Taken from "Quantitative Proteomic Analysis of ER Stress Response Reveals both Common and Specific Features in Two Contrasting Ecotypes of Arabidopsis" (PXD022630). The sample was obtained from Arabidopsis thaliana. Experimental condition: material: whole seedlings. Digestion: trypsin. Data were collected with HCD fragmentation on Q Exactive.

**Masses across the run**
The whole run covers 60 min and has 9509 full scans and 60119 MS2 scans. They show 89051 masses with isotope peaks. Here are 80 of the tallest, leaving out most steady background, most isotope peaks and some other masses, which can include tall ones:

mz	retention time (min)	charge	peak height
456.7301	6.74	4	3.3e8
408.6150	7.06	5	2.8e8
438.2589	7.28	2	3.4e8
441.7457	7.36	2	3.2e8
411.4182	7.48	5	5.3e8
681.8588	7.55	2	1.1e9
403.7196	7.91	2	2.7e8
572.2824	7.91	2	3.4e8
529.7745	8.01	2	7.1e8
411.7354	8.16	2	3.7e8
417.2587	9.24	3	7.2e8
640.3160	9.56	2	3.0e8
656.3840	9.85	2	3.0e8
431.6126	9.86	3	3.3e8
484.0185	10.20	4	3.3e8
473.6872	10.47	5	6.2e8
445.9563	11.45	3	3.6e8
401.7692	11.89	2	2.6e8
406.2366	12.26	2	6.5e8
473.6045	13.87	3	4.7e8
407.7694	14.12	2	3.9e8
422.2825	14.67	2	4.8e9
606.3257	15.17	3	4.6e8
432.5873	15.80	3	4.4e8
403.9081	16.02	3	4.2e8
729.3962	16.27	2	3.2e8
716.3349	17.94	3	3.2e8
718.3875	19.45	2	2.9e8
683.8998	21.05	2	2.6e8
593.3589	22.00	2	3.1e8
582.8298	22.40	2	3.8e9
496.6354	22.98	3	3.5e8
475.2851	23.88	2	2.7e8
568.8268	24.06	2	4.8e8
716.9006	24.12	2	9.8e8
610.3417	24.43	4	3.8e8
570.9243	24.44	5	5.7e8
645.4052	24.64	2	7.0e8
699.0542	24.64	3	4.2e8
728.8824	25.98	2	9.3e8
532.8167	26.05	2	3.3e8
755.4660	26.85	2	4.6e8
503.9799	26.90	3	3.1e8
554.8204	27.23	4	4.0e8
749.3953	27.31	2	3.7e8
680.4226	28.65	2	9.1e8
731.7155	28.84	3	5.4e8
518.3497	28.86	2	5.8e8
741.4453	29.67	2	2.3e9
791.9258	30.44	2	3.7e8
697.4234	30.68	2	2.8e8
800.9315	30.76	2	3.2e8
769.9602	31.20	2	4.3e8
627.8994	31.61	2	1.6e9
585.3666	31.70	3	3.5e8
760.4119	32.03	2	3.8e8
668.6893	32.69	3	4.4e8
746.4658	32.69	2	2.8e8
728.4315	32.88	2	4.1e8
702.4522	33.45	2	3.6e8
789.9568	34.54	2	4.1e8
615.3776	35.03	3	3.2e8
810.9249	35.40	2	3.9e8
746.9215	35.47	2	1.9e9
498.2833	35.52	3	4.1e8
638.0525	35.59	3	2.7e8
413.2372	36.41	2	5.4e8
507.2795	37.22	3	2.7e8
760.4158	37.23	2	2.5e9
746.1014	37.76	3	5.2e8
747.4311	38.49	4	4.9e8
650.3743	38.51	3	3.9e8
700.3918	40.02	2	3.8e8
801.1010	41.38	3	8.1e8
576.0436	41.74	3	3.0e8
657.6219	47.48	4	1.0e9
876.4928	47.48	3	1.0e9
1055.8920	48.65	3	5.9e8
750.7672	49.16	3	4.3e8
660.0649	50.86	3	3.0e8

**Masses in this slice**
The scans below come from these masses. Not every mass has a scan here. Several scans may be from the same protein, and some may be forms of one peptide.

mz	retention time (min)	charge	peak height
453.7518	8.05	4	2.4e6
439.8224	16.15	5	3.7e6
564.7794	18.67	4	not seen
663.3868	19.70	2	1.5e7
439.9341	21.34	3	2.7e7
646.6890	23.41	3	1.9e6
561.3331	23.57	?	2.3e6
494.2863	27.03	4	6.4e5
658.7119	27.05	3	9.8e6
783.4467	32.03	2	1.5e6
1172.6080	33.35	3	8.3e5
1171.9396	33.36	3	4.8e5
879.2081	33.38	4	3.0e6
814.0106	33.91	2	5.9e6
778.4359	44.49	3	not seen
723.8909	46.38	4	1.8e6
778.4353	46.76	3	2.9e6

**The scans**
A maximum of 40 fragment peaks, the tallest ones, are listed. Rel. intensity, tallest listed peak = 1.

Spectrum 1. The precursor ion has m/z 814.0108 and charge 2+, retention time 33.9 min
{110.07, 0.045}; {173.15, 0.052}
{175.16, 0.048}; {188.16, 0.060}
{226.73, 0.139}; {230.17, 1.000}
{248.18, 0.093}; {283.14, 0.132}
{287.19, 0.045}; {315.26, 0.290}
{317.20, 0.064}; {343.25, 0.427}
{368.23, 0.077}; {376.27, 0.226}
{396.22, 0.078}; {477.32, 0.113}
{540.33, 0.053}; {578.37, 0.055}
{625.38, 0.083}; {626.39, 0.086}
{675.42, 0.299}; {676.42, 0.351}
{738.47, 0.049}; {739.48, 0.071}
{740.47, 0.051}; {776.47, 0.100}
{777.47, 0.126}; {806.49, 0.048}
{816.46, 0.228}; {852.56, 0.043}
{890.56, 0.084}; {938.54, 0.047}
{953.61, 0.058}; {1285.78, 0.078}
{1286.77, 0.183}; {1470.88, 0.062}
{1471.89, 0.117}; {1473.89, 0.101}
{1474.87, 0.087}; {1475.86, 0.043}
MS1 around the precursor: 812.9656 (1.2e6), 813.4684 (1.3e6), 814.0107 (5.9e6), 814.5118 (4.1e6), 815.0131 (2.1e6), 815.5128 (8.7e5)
Best candidate: (+229.16)-LPANILTPTTK(+229.16)
Chance of being right: 0.99
Runners-up: n/a
Protein: Phosphoribosylaminoimidazole-succinocarboxamide synthase, chloroplastic (PUR7, P38025)
Assignments: 230.17 [intact tag] | 283.14 [PAN internal] | 315.26 [a1] | 343.25 [b1] | 376.27 [y1] | 396.22 [PANI internal] | 477.32 [y2] | 578.37 [y3] | 625.38 [b4] | 675.42 [y4] | 738.47 [b5] | 776.47 [y5]

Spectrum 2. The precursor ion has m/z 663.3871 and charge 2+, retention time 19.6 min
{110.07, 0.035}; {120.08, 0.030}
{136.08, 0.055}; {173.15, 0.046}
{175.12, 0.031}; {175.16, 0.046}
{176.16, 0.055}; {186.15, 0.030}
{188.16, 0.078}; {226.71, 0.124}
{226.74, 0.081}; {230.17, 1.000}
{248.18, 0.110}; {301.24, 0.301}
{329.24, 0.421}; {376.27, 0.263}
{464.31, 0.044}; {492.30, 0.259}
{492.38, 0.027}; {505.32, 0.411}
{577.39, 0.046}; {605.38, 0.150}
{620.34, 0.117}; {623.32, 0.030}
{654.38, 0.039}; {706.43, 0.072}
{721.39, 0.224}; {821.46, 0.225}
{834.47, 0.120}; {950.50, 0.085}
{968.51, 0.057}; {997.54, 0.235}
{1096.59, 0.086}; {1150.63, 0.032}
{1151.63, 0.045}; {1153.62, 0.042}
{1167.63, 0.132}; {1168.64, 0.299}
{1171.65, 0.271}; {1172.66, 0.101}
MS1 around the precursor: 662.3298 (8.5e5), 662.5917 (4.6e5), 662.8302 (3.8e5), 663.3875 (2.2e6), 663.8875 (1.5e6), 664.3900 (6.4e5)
Best candidate: (+229.16)-VYLTDEK(+229.16)
Chance of being right: 0.99
Runners-up: n/a
Protein: Synaptotagmin-1 (SYT1, Q9SKR2)
Assignments: 136.08 [imm. Y] | 230.17 [intact tag] | 301.24 [a1] | 329.24 [b1] | 376.27 [y1] | 464.31 [a2] | 492.30 [b2] | 505.32 [y2] | 577.39 [a3] | 605.38 [b3] | 620.34 [y3] | 654.38 [prec-H2O++] | 706.43 [b4] | 721.39 [y4] | 821.46 [b5] | 834.47 [y5] | 950.50 [b6] | 997.54 [y6]

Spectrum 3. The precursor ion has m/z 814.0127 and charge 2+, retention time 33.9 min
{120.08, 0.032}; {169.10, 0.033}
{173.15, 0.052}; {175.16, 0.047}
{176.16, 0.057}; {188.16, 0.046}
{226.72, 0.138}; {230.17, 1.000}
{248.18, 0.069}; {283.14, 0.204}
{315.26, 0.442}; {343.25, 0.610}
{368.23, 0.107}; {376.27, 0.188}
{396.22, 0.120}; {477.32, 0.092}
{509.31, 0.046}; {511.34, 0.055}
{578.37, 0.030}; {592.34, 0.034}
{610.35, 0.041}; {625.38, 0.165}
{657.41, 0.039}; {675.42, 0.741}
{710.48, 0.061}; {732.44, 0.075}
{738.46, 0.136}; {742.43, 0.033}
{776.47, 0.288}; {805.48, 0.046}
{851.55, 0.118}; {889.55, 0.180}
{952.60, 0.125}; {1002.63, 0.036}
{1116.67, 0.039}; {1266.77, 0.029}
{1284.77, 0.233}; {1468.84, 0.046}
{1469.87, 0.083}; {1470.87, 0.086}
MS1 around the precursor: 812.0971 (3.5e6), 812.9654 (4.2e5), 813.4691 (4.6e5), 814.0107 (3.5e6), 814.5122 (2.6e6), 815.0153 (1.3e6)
Same precursor as scan 1 and at about the same time. The peaks in common include that scan's b1, b4, b5, y1, y2, y3, y4 and y5.
Best candidate: (+229.16)-LPANILTPTTK(+229.16)
Chance of being right: 0.99
Runners-up: n/a
Protein: Phosphoribosylaminoimidazole-succinocarboxamide synthase, chloroplastic (PUR7, P38025)
Assignments: 169.10 [PA internal] | 230.17 [intact tag] | 283.14 [PAN internal] | 315.26 [a1] | 343.25 [b1] | 376.27 [y1] | 396.22 [PANI internal] | 477.32 [y2] | 509.31 [PANIL internal] | 511.34 [b3] | 578.37 [y3] | 610.35 [PANILT internal] | 625.38 [b4] | 657.41 [y4-H2O] | 675.42 [y4] | 710.48 [a5] | 738.46 [b5] | 776.47 [y5] | 851.55 [b6] | 889.55 [y6] | 952.60 [b7] | 1002.63 [y7] | 1116.67 [y8] | 1284.77 [y10]

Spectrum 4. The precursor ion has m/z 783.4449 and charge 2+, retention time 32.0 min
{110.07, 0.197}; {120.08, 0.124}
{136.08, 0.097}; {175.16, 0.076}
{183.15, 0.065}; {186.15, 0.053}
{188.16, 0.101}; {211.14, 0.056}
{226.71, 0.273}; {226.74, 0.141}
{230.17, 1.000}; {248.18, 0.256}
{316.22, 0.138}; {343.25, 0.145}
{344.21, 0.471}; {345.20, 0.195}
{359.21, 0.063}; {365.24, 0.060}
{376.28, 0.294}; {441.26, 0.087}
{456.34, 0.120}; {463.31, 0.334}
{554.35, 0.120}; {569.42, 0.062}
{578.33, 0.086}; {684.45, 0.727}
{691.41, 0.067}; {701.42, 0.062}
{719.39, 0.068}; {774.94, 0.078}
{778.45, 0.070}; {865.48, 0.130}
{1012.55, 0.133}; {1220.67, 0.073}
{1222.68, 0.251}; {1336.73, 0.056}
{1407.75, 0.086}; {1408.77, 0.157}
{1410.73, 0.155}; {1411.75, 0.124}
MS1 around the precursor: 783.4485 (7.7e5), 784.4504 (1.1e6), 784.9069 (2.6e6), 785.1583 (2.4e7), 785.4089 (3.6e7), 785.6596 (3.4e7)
Best candidate: (+229.16)-NPLFSSLDSK(+229.16)
Chance of being right: 0.99
Runners-up: n/a
Protein: D-2-hydroxyglutarate dehydrogenase, mitochondrial (D2HGDH, O23240)
Assignments: 120.08 [imm. F] | 230.17 [intact tag] | 316.22 [a1] | 344.21 [b1] | 376.28 [y1] | 441.26 [b2] | 463.31 [y2] | 554.35 [b3] | 578.33 [y3] | 691.41 [y4] | 701.42 [b4] | 774.94 [prec-NH3++] | 778.45 [y5] | 865.48 [y6] | 1012.55 [y7] | 1222.68 [y9]

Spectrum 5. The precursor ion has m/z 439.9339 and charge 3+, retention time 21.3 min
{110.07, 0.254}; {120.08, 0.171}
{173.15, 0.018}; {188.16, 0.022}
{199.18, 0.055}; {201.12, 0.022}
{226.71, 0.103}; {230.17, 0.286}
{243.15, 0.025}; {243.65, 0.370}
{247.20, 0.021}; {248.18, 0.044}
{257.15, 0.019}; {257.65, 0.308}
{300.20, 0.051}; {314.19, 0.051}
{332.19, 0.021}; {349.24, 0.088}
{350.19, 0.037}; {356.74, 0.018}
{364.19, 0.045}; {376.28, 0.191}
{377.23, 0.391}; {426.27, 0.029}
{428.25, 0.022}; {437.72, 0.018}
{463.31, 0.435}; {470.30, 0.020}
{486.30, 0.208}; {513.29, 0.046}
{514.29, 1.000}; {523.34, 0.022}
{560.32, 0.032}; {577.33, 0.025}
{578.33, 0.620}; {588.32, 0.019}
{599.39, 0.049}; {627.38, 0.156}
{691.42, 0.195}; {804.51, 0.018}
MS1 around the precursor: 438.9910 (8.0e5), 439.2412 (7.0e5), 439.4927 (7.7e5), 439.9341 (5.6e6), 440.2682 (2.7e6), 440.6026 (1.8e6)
Best candidate: (+229.16)-FHLIDSK(+229.16)
Chance of being right: 0.99
Runners-up: n/a
Protein: Synaptotagmin-1 (SYT1, Q9SKR2)
Assignments: 110.07 [imm. H] | 120.08 [imm. F] | 230.17 [intact tag] | 257.65 [b2++] | 314.19 [b3++] | 349.24 [a1] | 376.28 [y1] | 377.23 [b1] | 428.25 [b5++] | 463.31 [y2] | 486.30 [a2] | 514.29 [b2] | 560.32 [y3-H2O] | 578.33 [y3] | 599.39 [a3] | 627.38 [b3] | 691.42 [y4]

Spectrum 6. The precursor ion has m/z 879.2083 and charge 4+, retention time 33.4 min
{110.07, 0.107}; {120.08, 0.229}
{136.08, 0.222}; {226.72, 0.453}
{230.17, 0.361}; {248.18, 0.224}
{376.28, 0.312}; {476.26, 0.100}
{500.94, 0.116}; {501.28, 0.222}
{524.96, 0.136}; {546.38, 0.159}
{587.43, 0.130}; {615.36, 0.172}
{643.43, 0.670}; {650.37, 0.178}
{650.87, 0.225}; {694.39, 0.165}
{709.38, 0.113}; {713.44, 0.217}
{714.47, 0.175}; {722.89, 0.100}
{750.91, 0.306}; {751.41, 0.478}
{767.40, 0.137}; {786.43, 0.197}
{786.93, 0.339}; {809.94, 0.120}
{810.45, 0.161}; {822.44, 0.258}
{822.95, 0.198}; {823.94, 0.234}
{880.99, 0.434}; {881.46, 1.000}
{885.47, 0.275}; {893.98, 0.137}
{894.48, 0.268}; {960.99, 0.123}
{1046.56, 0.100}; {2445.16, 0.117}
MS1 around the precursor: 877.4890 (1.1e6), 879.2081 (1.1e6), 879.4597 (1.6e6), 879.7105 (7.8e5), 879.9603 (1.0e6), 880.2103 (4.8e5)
Best candidate: (+229.16)-K(+229.16)PTSGAGGGGASGGAAGSMLQFYTDDAPGLK(+229.16)
Chance of being right: 0.90
Runners-up: n/a
Protein: Protein transport protein Sec61 subunit beta (At2g45070, P38389)
Assignments: 120.08 [imm. F] | 136.08 [imm. Y] | 230.17 [intact tag] | 376.28 [y1] | 546.38 [y3] | 587.43 [b1] | 643.43 [y4] | 650.37 [b11++] | 650.87 [b11++ isotope] | 714.47 [y5] | 750.91 [b14++] | 751.41 [b14++ isotope] | 786.43 [b15++] | 786.93 [b15++ isotope] | 885.47 [b18-NH3++] | 893.98 [b18++] | 894.48 [b18++ isotope]

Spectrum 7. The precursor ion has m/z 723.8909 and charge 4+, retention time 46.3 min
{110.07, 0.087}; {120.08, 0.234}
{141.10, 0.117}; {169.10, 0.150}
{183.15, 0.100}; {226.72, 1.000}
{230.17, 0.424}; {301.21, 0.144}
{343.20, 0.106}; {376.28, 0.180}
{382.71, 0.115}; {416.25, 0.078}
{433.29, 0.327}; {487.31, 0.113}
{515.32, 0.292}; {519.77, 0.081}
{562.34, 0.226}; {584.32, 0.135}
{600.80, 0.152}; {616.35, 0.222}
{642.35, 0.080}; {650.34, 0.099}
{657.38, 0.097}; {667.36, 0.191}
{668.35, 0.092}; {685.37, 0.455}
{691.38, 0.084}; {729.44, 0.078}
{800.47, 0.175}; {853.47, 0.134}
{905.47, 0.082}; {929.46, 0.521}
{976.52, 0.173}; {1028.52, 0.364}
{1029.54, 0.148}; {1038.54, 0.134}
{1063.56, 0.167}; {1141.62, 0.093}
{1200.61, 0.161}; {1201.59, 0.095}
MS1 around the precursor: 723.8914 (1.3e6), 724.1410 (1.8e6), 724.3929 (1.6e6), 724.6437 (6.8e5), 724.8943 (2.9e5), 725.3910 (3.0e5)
Best candidate: (+229.16)-APEGTPAAGGMLVVIVHSAEDVEGK(+229.16)
Chance of being right: 0.99
Runners-up: n/a
Protein: Synaptotagmin-1 (SYT1, Q9SKR2)
Assignments: 110.07 [imm. H] | 230.17 [intact tag] | 301.21 [b1] | 376.28 [y1] | 433.29 [y2] | 562.34 [y3] | 584.32 [b4] | 600.80 [y9++] | 650.34 [y10++] | 657.38 [a5] | 667.36 [b5-H2O] | 668.35 [b5-H2O isotope] | 685.37 [b5] | 853.47 [b7] | 905.47 [y6] | 976.52 [y7] | 1038.54 [b10] | 1063.56 [y8] | 1200.61 [y9]

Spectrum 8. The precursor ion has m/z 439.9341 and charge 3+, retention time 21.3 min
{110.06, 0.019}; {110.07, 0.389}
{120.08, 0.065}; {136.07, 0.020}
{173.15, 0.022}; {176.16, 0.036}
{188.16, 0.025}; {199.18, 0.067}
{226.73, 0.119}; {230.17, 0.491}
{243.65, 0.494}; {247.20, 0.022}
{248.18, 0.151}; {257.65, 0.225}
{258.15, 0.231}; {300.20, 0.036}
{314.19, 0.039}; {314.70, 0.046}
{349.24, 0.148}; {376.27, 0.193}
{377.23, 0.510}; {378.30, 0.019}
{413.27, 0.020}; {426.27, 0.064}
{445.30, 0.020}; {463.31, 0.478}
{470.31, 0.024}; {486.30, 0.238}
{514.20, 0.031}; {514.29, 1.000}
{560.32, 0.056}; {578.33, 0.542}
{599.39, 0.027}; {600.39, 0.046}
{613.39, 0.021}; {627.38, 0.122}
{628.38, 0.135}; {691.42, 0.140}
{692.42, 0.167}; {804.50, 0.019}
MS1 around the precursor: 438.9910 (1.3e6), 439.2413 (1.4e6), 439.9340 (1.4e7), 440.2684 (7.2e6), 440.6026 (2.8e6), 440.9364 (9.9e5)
Same precursor as scan 5 and at about the same time. The peaks in common include that scan's b2, b2++, b3, b3++, y1, y2, y3 and y4.
Best candidate: (+229.16)-FHLIDSK(+229.16)
Chance of being right: 0.99
Runners-up: n/a
Protein: Synaptotagmin-1 (SYT1, Q9SKR2)
Assignments: 110.07 [imm. H] | 120.08 [imm. F] | 230.17 [intact tag] | 257.65 [b2++] | 314.19 [b3++] | 349.24 [a1] | 376.27 [y1] | 377.23 [b1] | 445.30 [y2-H2O] | 463.31 [y2] | 486.30 [a2] | 514.29 [b2] | 560.32 [y3-H2O] | 578.33 [y3] | 599.39 [a3] | 627.38 [b3] | 691.42 [y4] | 804.50 [y5]

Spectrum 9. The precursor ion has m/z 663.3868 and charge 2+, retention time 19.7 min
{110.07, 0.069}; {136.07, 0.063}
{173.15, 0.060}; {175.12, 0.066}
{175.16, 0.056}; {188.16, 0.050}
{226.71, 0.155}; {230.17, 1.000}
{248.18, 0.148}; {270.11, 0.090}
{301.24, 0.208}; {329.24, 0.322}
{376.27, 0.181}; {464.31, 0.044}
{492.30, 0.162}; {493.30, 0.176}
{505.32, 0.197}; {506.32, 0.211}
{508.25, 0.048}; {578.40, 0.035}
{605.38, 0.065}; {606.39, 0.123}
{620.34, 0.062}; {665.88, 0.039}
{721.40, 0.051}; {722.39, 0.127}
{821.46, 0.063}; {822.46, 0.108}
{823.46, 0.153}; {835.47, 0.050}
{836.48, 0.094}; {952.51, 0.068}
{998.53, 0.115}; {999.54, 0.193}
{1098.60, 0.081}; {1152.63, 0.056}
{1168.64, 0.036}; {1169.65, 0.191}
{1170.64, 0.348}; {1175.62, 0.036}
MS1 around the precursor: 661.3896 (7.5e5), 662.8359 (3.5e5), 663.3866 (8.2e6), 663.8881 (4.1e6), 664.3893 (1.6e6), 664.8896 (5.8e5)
The same precursor as scan 2 and at about the same time. The peaks in common include scan 2's b1, b2, b3, b5, y1, y2, y3 and y4.
Best candidate: (+229.16)-VYLTDEK(+229.16)
Chance of being right: 0.99
Runners-up: n/a
Protein: Synaptotagmin-1 (SYT1, Q9SKR2)
Assignments: 136.07 [imm. Y] | 230.17 [intact tag] | 301.24 [a1] | 329.24 [b1] | 376.27 [y1] | 464.31 [a2] | 492.30 [b2] | 505.32 [y2] | 605.38 [b3] | 620.34 [y3] | 721.40 [y4] | 821.46 [b5]

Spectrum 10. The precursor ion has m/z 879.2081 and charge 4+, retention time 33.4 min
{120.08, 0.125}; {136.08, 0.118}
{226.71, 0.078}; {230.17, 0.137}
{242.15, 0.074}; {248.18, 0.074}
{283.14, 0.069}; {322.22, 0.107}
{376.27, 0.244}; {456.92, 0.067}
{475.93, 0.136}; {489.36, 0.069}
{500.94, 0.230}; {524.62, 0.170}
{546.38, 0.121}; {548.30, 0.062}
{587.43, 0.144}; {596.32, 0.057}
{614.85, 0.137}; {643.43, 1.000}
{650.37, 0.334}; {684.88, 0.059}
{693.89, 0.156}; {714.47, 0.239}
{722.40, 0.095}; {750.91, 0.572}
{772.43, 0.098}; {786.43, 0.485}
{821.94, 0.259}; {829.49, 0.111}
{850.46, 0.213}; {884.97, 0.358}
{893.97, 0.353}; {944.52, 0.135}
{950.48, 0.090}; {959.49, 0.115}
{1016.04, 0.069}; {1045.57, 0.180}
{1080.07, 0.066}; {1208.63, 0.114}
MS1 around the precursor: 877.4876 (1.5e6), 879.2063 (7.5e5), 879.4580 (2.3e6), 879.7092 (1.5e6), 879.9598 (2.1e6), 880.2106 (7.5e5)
Same precursor as scan 6 and at about the same time. Recurring here: scan 6's b11++, b14++, b15++, b18++, y1, y3, y4 and y5.
Best candidate: (+229.16)-K(+229.16)PTSGAGGGGASGGAAGSMLQFYTDDAPGLK(+229.16)
Chance of being right: 0.99
Runners-up: n/a
Protein: Protein transport protein Sec61 subunit beta (At2g45070, P38389)
Assignments: 120.08 [imm. F] | 136.08 [imm. Y] | 230.17 [intact tag] | 242.15 [LQ internal] | 322.22 [y4++] | 376.27 [y1] | 489.36 [y2] | 546.38 [y3] | 587.43 [b1] | 614.85 [b10++] | 643.43 [y4] | 650.37 [b11++] | 684.88 [b12-H2O++] | 693.89 [b12++] | 714.47 [y5] | 722.40 [b13++] | 750.91 [b14++] | 786.43 [b15++] | 821.94 [b16++] | 829.49 [y6] | 850.46 [b17++] | 884.97 [b18-H2O++] | 893.97 [b18++] | 944.52 [y7] | 950.48 [b19-H2O++] | 959.49 [b19++] | 1016.04 [b20++] | 1045.57 [y8] | 1080.07 [b21++] | 1208.63 [y9]

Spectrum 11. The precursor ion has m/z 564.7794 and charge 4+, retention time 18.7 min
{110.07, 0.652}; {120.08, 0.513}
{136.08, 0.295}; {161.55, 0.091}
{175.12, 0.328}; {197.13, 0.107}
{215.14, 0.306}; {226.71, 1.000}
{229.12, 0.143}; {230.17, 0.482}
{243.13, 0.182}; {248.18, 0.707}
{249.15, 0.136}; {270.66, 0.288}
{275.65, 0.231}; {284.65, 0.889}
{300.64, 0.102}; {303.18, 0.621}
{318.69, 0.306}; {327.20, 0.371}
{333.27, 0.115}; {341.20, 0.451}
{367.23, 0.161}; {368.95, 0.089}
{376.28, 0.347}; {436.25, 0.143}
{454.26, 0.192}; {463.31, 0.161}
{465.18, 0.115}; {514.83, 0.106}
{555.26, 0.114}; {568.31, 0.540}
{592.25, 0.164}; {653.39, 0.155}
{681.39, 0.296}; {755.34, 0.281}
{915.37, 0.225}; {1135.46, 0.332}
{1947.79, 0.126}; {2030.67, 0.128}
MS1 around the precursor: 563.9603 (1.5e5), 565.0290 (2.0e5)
Best candidate: (+229.16)-HSNIVELVGYC(+57.02)AEHDQR
Chance of being right: 0.99
Runners-up: n/a
Protein: Protein STRUBBELIG-RECEPTOR FAMILY 3 (SRF3, Q6R2K3)
Assignments: 110.07 [imm. H] | 136.08 [imm. Y] | 175.12 [y1] | 215.14 [EL-CO internal] | 229.12 [VE internal] | 230.17 [intact tag] | 243.13 [EL internal] | 275.65 [b3-H2O++] | 284.65 [b3++] | 303.18 [y2] | 327.20 [NIV internal] | 341.20 [b4++] | 367.23 [b1] | 436.25 [b2-H2O] | 454.26 [b2] | 555.26 [y4] | 568.31 [b3] | 653.39 [a4] | 681.39 [b4] | 755.34 [y6] | 915.37 [y7] | 1135.46 [y9]

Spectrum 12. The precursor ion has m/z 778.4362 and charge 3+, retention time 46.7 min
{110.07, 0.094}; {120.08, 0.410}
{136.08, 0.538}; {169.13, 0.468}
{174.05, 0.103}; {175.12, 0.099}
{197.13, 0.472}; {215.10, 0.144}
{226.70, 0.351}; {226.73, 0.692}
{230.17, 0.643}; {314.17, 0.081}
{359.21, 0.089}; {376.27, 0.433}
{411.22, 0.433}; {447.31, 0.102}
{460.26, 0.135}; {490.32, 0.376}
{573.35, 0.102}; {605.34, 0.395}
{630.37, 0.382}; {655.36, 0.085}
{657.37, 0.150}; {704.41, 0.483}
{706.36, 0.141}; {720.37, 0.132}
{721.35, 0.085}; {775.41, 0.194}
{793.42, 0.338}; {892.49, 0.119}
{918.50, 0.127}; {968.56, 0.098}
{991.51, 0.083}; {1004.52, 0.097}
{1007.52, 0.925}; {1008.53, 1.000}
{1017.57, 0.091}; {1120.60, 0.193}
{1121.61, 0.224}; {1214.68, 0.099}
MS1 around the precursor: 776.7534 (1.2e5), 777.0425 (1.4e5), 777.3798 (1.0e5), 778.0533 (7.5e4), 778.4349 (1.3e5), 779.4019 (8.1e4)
Best candidate: (+229.16)-ETLGYVDIPVVDVVN(+0.98)NK(+229.16)
Chance of being right: 0.95
Runners-up: n/a
Protein: Synaptotagmin-1 (SYT1, Q9SKR2)
Assignments: 136.08 [imm. Y] | 169.13 [PV-CO internal] | 197.13 [PV internal] | 215.10 [VD internal] | 230.17 [intact tag] | 314.17 [VVD internal] | 359.21 [b1] | 376.27 [y1] | 411.22 [PVVD internal] | 460.26 [b2] | 490.32 [y2] | 573.35 [b3] | 605.34 [y3] | 630.37 [b4] | 704.41 [y4] | 775.41 [b5-H2O] | 793.42 [b5] | 892.49 [b6] | 918.50 [y6] | 1007.52 [b7] | 1008.53 [b7 isotope] | 1017.57 [y7] | 1120.60 [b8] | 1121.61 [b8 isotope]

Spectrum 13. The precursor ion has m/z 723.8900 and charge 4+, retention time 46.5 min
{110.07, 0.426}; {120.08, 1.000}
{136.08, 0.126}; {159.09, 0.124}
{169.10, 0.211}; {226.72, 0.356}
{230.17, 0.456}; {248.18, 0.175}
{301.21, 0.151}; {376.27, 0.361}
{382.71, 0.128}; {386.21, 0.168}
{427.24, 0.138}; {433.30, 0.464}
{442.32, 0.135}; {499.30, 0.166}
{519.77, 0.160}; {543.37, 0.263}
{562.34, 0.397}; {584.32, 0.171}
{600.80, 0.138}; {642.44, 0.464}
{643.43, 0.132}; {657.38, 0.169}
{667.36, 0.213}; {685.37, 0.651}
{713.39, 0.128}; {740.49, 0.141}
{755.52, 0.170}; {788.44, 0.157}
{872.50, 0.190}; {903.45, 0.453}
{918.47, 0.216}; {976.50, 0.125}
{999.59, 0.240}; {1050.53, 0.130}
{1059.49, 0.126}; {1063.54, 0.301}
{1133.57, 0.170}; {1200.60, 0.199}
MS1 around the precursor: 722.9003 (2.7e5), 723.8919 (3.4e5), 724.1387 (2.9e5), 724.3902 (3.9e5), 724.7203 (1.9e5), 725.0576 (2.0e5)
The same precursor as scan 7 and at about the same time. Shared peaks include that scan's b5, y1, y2, y3, y7, y8, y9 and y9++.
Best candidate: (+229.16)-APEGTPAAGGMLVVIVHSAEDVEGK(+229.16)
Chance of being right: 0.90
Runners-up: n/a
Protein: Synaptotagmin-1 (SYT1, Q9SKR2)
Assignments: 110.07 [imm. H] | 230.17 [intact tag] | 301.21 [b1] | 376.27 [y1] | 433.30 [y2] | 499.30 [a3] | 562.34 [y3] | 584.32 [b4] | 600.80 [y9++] | 657.38 [a5] | 667.36 [b5-H2O] | 685.37 [b5] | 976.50 [y7] | 1063.54 [y8] | 1200.60 [y9]

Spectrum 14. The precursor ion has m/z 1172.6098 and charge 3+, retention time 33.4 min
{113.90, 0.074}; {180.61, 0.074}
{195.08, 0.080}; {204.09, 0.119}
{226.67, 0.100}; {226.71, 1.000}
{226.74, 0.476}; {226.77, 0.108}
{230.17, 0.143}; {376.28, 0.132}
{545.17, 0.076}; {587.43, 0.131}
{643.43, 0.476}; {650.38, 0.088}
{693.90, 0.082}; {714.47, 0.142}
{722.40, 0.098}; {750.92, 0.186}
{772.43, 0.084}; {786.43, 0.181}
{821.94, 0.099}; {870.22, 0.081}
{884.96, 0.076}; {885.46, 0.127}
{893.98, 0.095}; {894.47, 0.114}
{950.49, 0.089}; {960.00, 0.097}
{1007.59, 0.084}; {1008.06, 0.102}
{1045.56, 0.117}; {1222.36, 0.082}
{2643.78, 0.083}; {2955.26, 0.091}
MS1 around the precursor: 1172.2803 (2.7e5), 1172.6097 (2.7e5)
Best candidate: (+229.16)-K(+229.16)PTSGAGGGGASGGAAGSMLQFYTDDAPGLK(+229.16) with an M+2 precursor
Chance of being right: 0.90
Runners-up: n/a
Protein: Protein transport protein Sec61 subunit beta (At2g45070, P38389)
Assignments: 230.17 [intact tag] | 376.28 [y1] | 587.43 [b1] | 643.43 [y4] | 650.38 [b11++] | 693.90 [b12++] | 714.47 [y5] | 722.40 [b13++] | 750.92 [b14++] | 786.43 [b15++] | 821.94 [b16++] | 884.96 [b18-H2O++] | 885.46 [b18-NH3++] | 893.98 [b18++] | 894.47 [b18++ isotope] | 950.49 [b19-H2O++] | 1045.56 [y8]

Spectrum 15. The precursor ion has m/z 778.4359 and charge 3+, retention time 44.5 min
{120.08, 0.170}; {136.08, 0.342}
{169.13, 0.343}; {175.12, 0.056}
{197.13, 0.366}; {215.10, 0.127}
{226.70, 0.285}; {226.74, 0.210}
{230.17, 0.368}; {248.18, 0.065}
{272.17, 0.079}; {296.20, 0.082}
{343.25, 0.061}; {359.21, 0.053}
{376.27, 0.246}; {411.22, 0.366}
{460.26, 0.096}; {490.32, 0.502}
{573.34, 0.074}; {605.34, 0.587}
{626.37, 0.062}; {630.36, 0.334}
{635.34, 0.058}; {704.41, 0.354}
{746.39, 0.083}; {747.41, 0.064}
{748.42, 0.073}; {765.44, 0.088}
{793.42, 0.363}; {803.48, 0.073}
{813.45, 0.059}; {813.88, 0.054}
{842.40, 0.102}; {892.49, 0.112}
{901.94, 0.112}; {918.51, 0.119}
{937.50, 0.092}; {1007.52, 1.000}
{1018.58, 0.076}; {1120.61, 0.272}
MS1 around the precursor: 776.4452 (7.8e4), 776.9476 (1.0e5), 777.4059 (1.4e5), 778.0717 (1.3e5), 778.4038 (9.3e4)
Same precursor as scan 12, but 2 min earlier. The peaks in common include scan 12's b6, b7, b8, y1, y2, y3, y4 and y6.
Best candidate: (+229.16)-ETLGYVDIPVVDVVN(+0.98)NK(+229.16)
Chance of being right: 0.98
Runners-up: n/a
Protein: Synaptotagmin-1 (SYT1, Q9SKR2)
Assignments: 136.08 [imm. Y] | 169.13 [PV-CO internal] | 197.13 [PV internal] | 215.10 [VD internal] | 230.17 [intact tag] | 296.20 [PVV internal] | 359.21 [b1] | 376.27 [y1] | 411.22 [PVVD internal] | 460.26 [b2] | 490.32 [y2] | 573.34 [b3] | 605.34 [y3] | 630.36 [b4] | 704.41 [y4] | 765.44 [a5] | 793.42 [b5] | 803.48 [y5] | 892.49 [b6] | 918.51 [y6] | 1007.52 [b7] | 1120.61 [b8]

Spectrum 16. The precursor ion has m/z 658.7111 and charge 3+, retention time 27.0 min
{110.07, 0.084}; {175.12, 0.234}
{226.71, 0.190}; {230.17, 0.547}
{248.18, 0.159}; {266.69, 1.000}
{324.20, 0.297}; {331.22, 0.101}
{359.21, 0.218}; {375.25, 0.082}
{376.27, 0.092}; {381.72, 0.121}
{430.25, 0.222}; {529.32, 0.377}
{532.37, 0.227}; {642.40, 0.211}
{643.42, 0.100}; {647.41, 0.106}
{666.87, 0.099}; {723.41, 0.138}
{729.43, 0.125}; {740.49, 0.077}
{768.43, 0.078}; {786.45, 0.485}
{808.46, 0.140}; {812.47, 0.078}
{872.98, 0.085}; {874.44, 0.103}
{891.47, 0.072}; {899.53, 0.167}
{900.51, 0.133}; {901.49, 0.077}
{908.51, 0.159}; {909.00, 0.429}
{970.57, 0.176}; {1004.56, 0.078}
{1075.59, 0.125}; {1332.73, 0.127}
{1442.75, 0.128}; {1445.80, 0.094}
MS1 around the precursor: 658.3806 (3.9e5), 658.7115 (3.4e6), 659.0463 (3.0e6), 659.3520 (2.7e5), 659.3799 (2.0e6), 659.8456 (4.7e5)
Best candidate: (+229.16)-EAVLSGIALEDDK(+229.16)R
Chance of being right: 0.99
Runners-up: n/a
Protein: Probable cytosolic oligopeptidase A (CYOP, Q949P2)
Assignments: 175.12 [y1] | 230.17 [intact tag] | 266.69 [y2++] | 324.20 [y3++] | 331.22 [a1] | 359.21 [b1] | 381.72 [y4++] | 430.25 [b2] | 529.32 [b3] | 532.37 [y2] | 642.40 [b4] | 647.41 [y3] | 666.87 [y10++] | 723.41 [y11++] | 729.43 [b5] | 786.45 [b6] | 808.46 [y13++] | 874.44 [y5-NH3] | 891.47 [y5] | 899.53 [b7] | 900.51 [b13++] | 970.57 [b8] | 1004.56 [y6] | 1075.59 [y7] | 1332.73 [y10] | 1442.75 [b12]

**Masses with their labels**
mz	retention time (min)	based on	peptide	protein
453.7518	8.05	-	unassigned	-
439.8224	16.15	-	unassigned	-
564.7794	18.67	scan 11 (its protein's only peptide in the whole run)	(+229.16)-HSNIVELVGYC(+57.02)AEHDQR	SRF3 (rests on one peptide)
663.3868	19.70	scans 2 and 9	(+229.16)-VYLTDEK(+229.16)	SYT1
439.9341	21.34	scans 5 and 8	(+229.16)-FHLIDSK(+229.16)	SYT1
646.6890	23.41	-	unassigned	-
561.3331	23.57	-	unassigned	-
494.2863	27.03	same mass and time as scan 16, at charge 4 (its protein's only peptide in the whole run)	(+229.16)-EAVLSGIALEDDK(+229.16)R	CYOP (rests on one peptide)
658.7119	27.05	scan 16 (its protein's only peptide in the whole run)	(+229.16)-EAVLSGIALEDDK(+229.16)R	CYOP (rests on one peptide)
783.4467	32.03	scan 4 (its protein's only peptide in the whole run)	(+229.16)-NPLFSSLDSK(+229.16)	D2HGDH (rests on one peptide)
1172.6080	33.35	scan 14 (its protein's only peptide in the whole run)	(+229.16)-K(+229.16)PTSGAGGGGASGGAAGSMLQFYTDDAPGLK(+229.16) with an M+2 precursor	At2g45070 (rests on one peptide)
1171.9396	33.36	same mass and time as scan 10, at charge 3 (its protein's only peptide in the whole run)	(+229.16)-K(+229.16)PTSGAGGGGASGGAAGSMLQFYTDDAPGLK(+229.16)	At2g45070 (rests on one peptide)
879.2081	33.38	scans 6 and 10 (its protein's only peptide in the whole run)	(+229.16)-K(+229.16)PTSGAGGGGASGGAAGSMLQFYTDDAPGLK(+229.16)	At2g45070 (rests on one peptide)
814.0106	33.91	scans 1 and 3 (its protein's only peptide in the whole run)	(+229.16)-LPANILTPTTK(+229.16)	PUR7 (rests on one peptide)
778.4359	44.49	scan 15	(+229.16)-ETLGYVDIPVVDVVN(+0.98)NK(+229.16)	SYT1
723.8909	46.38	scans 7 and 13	(+229.16)-APEGTPAAGGMLVVIVHSAEDVEGK(+229.16)	SYT1
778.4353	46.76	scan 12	(+229.16)-ETLGYVDIPVVDVVN(+0.98)NK(+229.16)	SYT1

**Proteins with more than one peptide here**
- Scans 2, 5, 7, 8, 9, 12, 13 and 15: 4 peptides of Synaptotagmin-1 (SYT1, Q9SKR2). These scans cover residues 132-138, 411-435, 499-515 and 521-527 of its 541 residues.